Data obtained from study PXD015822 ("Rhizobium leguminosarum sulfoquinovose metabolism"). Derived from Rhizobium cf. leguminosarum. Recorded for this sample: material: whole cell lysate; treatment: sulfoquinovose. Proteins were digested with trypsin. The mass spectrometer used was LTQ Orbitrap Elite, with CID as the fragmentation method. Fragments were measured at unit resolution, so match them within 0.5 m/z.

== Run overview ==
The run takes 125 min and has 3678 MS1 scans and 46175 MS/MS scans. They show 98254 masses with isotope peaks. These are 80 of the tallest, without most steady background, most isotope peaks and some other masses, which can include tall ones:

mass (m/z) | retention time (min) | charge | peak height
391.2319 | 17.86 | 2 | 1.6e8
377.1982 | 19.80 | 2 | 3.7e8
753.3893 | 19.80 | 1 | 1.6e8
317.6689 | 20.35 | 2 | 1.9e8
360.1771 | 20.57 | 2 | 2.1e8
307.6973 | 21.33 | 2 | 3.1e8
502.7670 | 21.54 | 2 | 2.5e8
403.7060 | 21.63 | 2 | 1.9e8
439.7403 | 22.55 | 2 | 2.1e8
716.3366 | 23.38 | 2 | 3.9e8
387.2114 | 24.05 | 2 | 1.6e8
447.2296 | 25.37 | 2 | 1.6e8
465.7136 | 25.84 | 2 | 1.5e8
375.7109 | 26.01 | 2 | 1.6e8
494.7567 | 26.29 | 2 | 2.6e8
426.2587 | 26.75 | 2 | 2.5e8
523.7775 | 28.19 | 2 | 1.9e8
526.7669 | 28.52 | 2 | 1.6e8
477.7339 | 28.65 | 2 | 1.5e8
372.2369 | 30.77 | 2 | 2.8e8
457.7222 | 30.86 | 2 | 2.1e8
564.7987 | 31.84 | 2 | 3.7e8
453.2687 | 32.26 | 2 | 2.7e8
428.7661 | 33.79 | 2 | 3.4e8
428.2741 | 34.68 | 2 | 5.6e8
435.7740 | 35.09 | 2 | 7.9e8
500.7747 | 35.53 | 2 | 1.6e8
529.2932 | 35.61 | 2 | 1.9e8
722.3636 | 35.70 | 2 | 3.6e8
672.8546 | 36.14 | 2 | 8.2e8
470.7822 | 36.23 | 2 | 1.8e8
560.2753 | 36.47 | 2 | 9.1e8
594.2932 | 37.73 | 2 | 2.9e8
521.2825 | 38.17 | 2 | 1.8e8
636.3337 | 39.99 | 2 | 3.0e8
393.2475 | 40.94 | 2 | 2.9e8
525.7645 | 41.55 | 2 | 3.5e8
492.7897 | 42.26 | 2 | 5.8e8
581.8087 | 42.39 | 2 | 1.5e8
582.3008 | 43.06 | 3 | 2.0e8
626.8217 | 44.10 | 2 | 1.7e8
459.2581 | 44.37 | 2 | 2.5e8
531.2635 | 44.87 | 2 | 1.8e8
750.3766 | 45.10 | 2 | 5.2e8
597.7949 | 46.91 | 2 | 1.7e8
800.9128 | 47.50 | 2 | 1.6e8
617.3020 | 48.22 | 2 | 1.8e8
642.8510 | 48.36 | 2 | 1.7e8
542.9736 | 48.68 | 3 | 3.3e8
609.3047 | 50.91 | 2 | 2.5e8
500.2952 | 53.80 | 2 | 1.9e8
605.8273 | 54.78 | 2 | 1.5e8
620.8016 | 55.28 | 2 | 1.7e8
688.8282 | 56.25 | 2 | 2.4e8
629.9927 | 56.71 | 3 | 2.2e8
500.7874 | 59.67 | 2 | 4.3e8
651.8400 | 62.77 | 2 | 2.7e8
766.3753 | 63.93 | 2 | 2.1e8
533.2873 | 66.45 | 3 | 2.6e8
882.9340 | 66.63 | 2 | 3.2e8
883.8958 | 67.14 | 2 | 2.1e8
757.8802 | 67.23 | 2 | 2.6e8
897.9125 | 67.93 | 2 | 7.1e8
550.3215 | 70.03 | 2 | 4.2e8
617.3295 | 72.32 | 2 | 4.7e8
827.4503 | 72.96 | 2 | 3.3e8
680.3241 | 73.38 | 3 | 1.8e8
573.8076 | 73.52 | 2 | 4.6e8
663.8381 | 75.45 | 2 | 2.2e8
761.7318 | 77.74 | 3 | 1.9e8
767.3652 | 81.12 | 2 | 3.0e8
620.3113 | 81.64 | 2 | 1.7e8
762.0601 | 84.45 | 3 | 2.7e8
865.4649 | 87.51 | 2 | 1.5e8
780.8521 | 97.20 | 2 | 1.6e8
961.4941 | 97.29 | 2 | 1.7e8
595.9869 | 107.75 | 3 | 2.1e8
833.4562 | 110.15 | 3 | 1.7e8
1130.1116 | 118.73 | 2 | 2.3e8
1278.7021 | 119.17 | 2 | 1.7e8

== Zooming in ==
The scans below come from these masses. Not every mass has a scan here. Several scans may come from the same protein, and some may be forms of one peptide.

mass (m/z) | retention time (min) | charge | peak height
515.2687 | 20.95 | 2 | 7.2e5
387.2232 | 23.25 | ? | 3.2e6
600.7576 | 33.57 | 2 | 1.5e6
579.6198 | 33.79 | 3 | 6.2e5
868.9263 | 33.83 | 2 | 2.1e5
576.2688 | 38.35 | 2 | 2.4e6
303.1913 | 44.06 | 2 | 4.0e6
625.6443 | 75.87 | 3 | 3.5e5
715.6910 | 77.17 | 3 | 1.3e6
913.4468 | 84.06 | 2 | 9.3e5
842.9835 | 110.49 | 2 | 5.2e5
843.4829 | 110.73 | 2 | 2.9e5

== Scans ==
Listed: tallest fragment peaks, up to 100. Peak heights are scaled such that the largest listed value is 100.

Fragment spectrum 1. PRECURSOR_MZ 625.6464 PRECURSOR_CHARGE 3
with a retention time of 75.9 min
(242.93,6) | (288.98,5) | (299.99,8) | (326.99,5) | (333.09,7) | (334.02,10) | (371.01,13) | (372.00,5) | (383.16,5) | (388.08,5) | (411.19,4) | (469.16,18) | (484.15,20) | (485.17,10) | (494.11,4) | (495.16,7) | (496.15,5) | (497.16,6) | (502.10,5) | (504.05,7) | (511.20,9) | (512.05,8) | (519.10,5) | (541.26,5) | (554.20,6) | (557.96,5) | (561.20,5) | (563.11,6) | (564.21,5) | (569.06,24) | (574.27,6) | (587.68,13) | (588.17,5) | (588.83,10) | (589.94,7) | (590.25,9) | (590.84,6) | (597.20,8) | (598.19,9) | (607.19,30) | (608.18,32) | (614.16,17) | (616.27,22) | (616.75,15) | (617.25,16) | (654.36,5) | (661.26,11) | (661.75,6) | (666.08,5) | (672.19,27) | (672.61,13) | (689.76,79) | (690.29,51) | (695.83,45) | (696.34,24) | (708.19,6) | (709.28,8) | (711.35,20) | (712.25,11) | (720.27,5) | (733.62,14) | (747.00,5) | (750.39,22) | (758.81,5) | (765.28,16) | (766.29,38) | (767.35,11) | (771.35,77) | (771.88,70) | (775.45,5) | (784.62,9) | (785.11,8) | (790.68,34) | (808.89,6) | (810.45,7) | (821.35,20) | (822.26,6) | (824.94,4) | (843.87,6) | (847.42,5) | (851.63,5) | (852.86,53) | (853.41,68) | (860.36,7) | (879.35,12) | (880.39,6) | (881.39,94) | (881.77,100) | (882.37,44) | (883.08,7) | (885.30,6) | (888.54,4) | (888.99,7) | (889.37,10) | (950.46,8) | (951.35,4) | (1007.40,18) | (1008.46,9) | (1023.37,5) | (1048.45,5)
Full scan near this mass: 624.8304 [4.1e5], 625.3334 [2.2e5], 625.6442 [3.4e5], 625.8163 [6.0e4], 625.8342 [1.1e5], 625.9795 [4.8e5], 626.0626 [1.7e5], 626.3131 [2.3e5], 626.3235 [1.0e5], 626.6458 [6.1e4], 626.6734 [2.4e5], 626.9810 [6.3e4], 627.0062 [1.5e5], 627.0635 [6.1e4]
Peaks accounted for: no assignments
Call: no peptide assigned

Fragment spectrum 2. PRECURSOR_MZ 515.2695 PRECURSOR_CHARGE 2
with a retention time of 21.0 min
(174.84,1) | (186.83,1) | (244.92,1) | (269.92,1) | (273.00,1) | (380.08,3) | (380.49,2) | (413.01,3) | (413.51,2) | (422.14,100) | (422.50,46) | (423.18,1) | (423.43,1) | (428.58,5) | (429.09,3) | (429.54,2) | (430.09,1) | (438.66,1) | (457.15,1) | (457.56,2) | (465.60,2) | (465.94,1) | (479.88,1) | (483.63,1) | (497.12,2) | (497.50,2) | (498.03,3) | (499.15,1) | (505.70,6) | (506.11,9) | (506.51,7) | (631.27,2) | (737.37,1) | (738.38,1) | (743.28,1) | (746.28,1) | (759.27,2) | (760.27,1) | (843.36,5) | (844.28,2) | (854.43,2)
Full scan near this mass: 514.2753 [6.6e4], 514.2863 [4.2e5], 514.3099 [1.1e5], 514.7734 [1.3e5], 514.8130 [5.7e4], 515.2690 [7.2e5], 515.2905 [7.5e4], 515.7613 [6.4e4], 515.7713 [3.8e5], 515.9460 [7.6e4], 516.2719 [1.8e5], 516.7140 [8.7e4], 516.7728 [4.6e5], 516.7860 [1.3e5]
Peaks accounted for:
| m/z | ion |
|---|---|
| 422.14 | y8²⁺ |
| 465.60 | y9²⁺ |
| 506.11 | precursor-H2O²⁺ |
| 843.36 | y8 |
| 844.28 | y8 isotope |
Call: VSPDGSAQIR
How sure: 35%
Source protein: GDYXXLXY domain-containing protein (A4U53_08995, A0A179BA48, Rhizobium leguminosarum), if the peptide is right

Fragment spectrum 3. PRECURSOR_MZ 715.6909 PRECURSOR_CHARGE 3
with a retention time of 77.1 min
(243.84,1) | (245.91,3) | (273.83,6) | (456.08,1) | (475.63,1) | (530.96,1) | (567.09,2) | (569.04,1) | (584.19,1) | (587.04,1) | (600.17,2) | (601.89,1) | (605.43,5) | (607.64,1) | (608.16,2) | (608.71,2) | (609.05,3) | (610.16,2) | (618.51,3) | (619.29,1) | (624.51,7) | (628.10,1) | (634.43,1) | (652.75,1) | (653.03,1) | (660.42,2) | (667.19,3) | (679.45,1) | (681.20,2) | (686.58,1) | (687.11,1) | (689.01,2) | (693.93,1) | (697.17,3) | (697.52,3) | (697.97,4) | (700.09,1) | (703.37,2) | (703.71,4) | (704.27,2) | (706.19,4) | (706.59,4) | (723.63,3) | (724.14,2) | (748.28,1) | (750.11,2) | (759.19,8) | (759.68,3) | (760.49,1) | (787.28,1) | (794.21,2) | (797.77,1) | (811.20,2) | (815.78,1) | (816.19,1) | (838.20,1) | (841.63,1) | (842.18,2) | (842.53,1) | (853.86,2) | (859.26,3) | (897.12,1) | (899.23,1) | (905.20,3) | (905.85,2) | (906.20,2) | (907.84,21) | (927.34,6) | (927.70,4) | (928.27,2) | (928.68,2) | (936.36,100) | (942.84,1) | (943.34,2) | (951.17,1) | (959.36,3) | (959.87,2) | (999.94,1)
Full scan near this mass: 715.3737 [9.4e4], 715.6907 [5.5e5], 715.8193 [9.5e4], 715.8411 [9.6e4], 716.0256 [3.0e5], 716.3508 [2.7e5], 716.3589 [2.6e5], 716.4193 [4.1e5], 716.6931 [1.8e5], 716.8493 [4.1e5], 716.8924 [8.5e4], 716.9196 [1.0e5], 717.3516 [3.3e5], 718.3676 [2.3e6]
Peaks accounted for:
| m/z | ion |
|---|---|
| 759.19 | y14²⁺ |
| 907.84 | y17²⁺ |
| 936.36 | y18²⁺ |
Call: SWGPSLALNHTGLSADDYLK
How sure: 99%
Source protein: Hydroxyacid aldolase (A4A59_09225, A0A154IQ46, Rhizobium leguminosarum)

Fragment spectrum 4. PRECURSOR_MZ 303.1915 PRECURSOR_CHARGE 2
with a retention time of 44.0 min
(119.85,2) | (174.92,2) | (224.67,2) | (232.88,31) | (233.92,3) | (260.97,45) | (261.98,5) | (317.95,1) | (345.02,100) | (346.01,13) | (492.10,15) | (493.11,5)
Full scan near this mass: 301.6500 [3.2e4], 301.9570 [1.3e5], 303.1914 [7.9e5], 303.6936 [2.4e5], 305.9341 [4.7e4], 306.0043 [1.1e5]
Peaks accounted for: no assignments
Call: unknown

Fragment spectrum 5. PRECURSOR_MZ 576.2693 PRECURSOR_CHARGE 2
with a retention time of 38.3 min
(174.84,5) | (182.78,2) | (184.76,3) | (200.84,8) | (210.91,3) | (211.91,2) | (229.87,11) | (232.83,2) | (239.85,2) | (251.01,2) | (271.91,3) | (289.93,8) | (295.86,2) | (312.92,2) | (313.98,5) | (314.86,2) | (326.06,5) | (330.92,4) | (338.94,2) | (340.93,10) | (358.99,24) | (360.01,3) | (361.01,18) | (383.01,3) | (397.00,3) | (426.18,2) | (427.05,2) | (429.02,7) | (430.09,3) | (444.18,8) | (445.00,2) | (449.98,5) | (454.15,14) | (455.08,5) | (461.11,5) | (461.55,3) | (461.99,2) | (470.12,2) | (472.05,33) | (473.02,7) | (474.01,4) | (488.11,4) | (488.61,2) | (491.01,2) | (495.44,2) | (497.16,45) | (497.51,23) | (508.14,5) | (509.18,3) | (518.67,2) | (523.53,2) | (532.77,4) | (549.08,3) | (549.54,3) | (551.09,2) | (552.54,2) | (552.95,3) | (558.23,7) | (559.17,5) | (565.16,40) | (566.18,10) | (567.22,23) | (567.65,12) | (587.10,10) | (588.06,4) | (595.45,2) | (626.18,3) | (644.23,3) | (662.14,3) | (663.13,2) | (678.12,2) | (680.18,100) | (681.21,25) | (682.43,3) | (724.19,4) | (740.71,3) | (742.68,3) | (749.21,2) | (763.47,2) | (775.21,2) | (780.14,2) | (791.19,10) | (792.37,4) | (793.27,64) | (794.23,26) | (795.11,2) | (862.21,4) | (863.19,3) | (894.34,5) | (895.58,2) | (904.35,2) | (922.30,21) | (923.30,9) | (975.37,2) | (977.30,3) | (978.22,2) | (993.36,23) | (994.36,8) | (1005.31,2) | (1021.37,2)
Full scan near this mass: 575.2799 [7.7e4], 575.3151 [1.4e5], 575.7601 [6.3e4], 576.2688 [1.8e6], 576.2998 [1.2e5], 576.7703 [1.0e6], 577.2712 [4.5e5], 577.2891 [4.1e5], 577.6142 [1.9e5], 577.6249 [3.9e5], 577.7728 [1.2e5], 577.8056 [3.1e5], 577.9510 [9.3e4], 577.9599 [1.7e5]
Peaks accounted for:
| m/z | ion |
|---|---|
| 229.87 | b3 |
| 289.93 | y2 |
| 330.92 | a4 |
| 340.93 | b4-H2O |
| 358.99 | b4 |
| 360.01 | b4 isotope |
| 361.01 | y3 |
| 454.15 | b5-H2O |
| 455.08 | b5-H2O isotope |
| 472.05 | b5 |
| 473.02 | b5 isotope |
| 497.16 | y9²⁺ |
| 508.14 | y4 |
| 565.16 | y5 |
| 566.18 | y5 isotope |
| 567.22 | precursor-H2O²⁺ |
| 587.10 | b6 |
| 588.06 | b6 isotope |
| 626.18 | b7-H2O |
| 644.23 | b7 |
| 662.14 | y6-H2O |
| 680.18 | y6 |
| 681.21 | y6 isotope |
| 775.21 | y7-H2O |
| 791.19 | b8 |
| 792.37 | b8 isotope |
| 793.27 | y7 |
| 794.23 | y7 isotope |
| 862.21 | b9 |
| 863.19 | b9 isotope |
| 904.35 | y8-H2O |
| 922.30 | y8 |
| 923.30 | y8 isotope |
| 977.30 | b10 |
| 978.22 | b10 isotope |
| 993.36 | y9 |
| 994.36 | y9 isotope |
Call: SAAEIDGFADR
How sure: 99%
Source protein: Hydroxyacid aldolase (A4A59_09225, A0A154IQ46, Rhizobium leguminosarum)

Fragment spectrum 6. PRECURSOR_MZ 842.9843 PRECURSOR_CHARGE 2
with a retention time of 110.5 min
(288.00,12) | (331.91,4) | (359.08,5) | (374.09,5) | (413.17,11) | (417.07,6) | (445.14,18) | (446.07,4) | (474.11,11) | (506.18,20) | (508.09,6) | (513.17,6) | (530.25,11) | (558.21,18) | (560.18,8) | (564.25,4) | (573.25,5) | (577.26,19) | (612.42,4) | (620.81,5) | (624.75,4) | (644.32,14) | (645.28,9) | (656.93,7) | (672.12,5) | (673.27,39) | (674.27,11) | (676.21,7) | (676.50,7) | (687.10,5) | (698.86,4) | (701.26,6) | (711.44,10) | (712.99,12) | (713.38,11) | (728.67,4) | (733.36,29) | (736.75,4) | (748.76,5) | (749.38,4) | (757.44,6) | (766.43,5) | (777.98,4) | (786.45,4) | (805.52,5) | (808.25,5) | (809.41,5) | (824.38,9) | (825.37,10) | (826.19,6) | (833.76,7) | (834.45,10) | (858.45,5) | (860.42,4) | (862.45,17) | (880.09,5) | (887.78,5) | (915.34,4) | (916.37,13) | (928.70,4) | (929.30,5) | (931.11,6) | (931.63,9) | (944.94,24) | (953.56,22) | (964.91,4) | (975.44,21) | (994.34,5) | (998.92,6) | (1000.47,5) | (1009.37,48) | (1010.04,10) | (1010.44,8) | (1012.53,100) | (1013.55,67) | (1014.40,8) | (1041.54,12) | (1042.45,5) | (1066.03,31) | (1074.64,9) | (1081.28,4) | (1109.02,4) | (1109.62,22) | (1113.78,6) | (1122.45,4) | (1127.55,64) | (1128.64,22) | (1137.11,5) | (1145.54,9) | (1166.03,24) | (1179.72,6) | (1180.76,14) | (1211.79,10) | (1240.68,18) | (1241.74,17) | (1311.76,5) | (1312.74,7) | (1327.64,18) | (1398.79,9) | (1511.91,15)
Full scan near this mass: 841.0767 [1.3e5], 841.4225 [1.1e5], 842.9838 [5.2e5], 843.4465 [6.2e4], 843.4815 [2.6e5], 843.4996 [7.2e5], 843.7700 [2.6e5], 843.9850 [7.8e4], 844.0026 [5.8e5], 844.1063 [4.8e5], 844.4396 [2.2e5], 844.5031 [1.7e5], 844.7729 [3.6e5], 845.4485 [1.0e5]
Peaks accounted for:
| m/z | ion |
|---|---|
| 374.09 | b3 |
| 445.14 | b4 |
| 446.07 | b4 isotope |
| 474.11 | y4 |
| 530.25 | a5 |
| 558.21 | b5 |
| 564.25 | y11²⁺ |
| 573.25 | y5 |
| 620.81 | y12²⁺ |
| 644.32 | y6 |
| 673.27 | b6 |
| 674.27 | b6 isotope |
| 712.99 | y14²⁺ |
| 757.44 | y7 |
| 858.45 | y8 |
| 1012.53 | y10 |
| 1013.55 | y10 isotope |
| 1041.54 | b10 |
| 1042.45 | b10 isotope |
| 1109.62 | y11-H2O |
| 1127.55 | y11 |
| 1128.64 | y11 isotope |
| 1211.79 | b12 |
| 1240.68 | y12 |
| 1241.74 | y12 isotope |
| 1311.76 | y13 |
Call: FLIALDPGTLAVADLR
How sure: 30%
Could also be: FLLALDPGTLAVADLR (confidence 30%); FLIALDPGTLAVADIR (confidence 30%)
Source protein: TetR regulatory family protein (DLJ82_6059, A0A2Z4YRK3, Rhizobium leguminosarum)

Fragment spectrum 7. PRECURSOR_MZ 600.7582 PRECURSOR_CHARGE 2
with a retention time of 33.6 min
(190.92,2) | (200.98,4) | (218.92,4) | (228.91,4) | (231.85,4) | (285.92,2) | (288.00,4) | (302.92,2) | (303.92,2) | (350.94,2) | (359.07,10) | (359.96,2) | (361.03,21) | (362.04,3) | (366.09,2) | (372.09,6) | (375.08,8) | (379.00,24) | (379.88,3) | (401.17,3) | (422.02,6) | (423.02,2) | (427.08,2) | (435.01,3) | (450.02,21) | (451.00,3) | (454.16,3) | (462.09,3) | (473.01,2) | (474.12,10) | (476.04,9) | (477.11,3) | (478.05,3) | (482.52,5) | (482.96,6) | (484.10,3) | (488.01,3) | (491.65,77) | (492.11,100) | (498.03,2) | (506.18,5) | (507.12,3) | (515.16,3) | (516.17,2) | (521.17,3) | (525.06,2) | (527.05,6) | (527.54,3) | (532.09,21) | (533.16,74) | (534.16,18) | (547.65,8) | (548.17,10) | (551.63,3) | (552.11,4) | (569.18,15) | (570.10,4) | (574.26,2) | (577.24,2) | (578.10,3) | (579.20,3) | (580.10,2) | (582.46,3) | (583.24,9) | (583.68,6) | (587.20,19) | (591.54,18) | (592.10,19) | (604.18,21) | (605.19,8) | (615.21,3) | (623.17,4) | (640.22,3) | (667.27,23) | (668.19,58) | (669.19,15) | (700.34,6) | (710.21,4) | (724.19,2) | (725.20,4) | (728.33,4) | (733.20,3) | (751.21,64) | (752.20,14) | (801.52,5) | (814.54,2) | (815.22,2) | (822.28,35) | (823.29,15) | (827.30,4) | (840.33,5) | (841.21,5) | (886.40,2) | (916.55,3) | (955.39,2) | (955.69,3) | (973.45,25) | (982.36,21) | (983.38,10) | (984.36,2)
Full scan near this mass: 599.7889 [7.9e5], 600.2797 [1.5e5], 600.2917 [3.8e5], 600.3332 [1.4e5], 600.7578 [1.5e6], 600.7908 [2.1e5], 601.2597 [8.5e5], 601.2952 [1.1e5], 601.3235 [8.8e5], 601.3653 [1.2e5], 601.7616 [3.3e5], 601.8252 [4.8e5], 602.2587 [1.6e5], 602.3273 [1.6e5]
Peaks accounted for:
| m/z | ion |
|---|---|
| 200.98 | b2-H2O |
| 361.03 | b3-H2O or y3 |
| 379.00 | b3 |
| 379.88 | b3 isotope |
| 450.02 | b4 |
| 451.00 | b4 isotope |
| 476.04 | y4 |
| 477.11 | y4 isotope |
| 492.11 | y9²⁺ |
| 515.16 | y5-H2O |
| 533.16 | y5 |
| 534.16 | y5 isotope |
| 569.18 | a5 |
| 579.20 | b5-H2O |
| 587.20 | y6-NH3 |
| 591.54 | precursor-H2O²⁺ |
| 604.18 | y6 |
| 605.19 | y6 isotope |
| 640.22 | a6 |
| 668.19 | b6 |
| 669.19 | b6 isotope |
| 725.20 | b7 |
| 733.20 | y7-H2O |
| 751.21 | y7 |
| 752.20 | y7 isotope |
| 822.28 | y8 |
| 823.29 | y8 isotope |
| 840.33 | b8 |
| 982.36 | y9 |
| 983.38 | y9 isotope |
Call: FAC(+57.02)AFAGDGER
How sure: 99%
Source protein: Hydroxyacid aldolase (A4A59_09225, A0A154IQ46, Rhizobium leguminosarum)

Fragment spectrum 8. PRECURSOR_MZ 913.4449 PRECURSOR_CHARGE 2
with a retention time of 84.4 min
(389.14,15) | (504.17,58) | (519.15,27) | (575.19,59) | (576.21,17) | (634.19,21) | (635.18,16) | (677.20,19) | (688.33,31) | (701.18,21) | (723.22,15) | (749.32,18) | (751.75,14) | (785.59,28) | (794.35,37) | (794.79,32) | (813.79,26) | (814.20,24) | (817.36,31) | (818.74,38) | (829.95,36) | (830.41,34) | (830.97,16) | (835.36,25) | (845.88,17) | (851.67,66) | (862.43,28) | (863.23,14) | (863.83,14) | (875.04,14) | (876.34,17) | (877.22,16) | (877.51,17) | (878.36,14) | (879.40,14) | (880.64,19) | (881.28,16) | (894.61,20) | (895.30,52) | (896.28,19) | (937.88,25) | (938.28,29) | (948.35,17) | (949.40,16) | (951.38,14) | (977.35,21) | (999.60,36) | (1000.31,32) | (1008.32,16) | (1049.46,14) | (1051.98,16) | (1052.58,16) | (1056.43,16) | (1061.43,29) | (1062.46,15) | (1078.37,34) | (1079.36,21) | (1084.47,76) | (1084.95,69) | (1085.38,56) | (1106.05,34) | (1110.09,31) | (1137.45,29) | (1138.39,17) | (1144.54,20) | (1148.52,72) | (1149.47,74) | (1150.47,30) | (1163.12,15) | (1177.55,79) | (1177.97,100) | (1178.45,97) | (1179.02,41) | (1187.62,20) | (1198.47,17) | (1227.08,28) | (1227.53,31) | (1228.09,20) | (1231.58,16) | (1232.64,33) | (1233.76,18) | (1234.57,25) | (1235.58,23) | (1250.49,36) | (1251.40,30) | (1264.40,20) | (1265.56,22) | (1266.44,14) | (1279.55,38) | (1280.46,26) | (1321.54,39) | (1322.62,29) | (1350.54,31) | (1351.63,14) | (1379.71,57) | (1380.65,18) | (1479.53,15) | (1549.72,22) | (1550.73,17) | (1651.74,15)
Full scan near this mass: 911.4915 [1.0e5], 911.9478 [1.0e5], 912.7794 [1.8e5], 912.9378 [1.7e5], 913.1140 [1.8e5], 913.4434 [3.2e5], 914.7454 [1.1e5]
Peaks accounted for: no assignments
Call: no confident match

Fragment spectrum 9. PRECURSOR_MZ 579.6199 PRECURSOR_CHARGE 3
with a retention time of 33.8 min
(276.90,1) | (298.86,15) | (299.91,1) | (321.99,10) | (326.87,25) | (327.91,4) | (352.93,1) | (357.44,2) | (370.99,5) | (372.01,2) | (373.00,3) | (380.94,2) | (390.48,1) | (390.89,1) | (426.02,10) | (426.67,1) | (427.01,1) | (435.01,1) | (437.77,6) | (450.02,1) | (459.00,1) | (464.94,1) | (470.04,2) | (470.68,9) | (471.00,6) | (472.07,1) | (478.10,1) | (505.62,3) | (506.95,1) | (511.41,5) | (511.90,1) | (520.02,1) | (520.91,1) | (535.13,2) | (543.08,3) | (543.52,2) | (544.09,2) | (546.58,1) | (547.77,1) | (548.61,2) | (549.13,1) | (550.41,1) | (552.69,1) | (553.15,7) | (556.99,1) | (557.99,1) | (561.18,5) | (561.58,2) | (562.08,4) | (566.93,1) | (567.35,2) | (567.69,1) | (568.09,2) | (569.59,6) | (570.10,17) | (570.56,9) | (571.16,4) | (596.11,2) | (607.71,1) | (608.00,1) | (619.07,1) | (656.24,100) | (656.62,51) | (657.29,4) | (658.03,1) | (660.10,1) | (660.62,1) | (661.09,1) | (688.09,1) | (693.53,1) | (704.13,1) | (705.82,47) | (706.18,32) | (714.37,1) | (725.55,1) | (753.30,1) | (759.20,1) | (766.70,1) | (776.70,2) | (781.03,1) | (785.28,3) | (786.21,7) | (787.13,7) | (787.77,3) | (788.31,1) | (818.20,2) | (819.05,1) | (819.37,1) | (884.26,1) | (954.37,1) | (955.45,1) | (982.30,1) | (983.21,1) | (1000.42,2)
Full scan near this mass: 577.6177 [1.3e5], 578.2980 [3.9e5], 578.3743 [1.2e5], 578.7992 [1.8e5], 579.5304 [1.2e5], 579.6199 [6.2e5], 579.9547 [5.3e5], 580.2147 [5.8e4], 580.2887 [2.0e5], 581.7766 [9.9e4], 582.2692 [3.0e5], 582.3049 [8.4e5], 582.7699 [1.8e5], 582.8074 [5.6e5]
Peaks accounted for:
| m/z | ion |
|---|---|
| 326.87 | b5²⁺ or b2 |
| 426.02 | b3 |
| 543.52 | y10²⁺ |
| 656.24 | y12²⁺ |
| 705.82 | y13²⁺ |
Call: YYVPEGEGKPIEEAR
How sure: 95%
Source protein: GDYXXLXY domain-containing protein (A4U53_08995, A0A179BA48, Rhizobium leguminosarum)

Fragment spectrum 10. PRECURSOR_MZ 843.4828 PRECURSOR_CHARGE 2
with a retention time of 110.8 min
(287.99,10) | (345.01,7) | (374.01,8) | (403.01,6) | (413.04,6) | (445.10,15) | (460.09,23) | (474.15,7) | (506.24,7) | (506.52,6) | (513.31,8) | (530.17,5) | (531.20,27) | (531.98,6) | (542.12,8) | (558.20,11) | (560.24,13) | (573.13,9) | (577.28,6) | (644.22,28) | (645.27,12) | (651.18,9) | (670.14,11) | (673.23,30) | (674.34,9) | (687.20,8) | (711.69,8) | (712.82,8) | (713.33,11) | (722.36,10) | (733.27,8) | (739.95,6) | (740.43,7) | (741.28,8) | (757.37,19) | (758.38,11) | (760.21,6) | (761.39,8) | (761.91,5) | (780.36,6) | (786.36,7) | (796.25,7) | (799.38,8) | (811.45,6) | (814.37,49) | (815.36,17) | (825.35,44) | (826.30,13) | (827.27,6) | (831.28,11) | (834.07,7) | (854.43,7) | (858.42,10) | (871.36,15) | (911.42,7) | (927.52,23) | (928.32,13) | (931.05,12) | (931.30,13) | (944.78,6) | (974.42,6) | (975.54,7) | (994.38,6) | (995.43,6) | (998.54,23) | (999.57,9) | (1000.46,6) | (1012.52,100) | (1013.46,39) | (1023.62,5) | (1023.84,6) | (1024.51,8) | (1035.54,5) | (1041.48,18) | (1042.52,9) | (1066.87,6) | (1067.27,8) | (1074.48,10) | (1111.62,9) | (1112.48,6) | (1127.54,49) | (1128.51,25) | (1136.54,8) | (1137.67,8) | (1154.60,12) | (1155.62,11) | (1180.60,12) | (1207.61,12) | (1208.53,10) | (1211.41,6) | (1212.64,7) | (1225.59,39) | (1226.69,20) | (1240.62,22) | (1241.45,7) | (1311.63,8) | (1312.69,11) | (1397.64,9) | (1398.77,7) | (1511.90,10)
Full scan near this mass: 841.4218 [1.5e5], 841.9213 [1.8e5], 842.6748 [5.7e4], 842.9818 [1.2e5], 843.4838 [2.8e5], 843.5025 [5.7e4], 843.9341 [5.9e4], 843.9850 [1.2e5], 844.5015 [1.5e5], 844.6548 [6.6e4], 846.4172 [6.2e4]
Peaks accounted for:
| m/z | ion |
|---|---|
| 287.99 | y2 |
| 374.01 | b3 |
| 403.01 | y3 |
| 445.10 | b4 |
| 474.15 | y4 |
| 530.17 | a5 |
| 558.20 | b5 |
| 573.13 | y5 |
| 644.22 | y6 |
| 673.23 | b6 |
| 674.34 | b6 isotope |
| 712.82 | y14²⁺ |
| 757.37 | y7 |
| 758.38 | y7 isotope |
| 799.38 | a8 |
| 834.07 | precursor-H2O²⁺ |
| 858.42 | y8 |
| 911.42 | b9-NH3 |
| 994.38 | y10-H2O |
| 1012.52 | y10 |
| 1013.46 | y10 isotope |
| 1023.62 | b10-H2O |
| 1041.48 | b10 |
| 1042.52 | b10 isotope |
| 1112.48 | b11 |
| 1127.54 | y11 |
| 1128.51 | y11 isotope |
| 1240.62 | y12 |
| 1241.45 | y12 isotope |
| 1311.63 | y13 |
| 1397.64 | b14 |
| 1398.77 | b14 isotope |
Call: FLIALDPGTLAVADLR selected as M+1
How sure: 30%
Could also be: FLLALDPGTLAVADLR selected as M+1 (confidence 30%); FLIALDPGTLAVADIR selected as M+1 (confidence 30%)
Source protein: TetR regulatory family protein (DLJ82_6059, A0A2Z4YRK3, Rhizobium leguminosarum)

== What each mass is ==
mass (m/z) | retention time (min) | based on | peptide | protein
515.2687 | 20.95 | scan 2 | VSPDGSAQIR (only a guess) | GDYXXLXY domain-containing protein (A0A179BA48), if the peptide is right
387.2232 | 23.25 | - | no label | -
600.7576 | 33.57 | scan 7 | FAC(+57.02)AFAGDGER | Hydroxyacid aldolase (A0A154IQ46)
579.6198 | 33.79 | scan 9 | YYVPEGEGKPIEEAR | GDYXXLXY domain-containing protein (A0A179BA48)
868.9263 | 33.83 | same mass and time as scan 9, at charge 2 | YYVPEGEGKPIEEAR | GDYXXLXY domain-containing protein (A0A179BA48)
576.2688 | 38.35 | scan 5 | SAAEIDGFADR | Hydroxyacid aldolase (A0A154IQ46)
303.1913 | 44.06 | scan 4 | no label | -
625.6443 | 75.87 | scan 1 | no label | -
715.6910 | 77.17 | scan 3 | SWGPSLALNHTGLSADDYLK | Hydroxyacid aldolase (A0A154IQ46)
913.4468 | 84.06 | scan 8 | no label | -
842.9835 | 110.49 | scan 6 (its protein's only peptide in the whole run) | FLIALDPGTLAVADLR (I or L uncertain) | TetR regulatory family protein (A0A2Z4YRK3) (rests on one peptide)
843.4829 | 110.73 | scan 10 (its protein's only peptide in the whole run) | FLIALDPGTLAVADLR selected as M+1 (I or L uncertain) | TetR regulatory family protein (A0A2Z4YRK3) (rests on one peptide)

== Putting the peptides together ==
- Scans 3, 5 and 7: 3 peptides of Hydroxyacid aldolase (A4A59_09225, A0A154IQ46, Rhizobium leguminosarum). These scans cover residues 2-12, 122-141 and 215-225 of its 263 residues.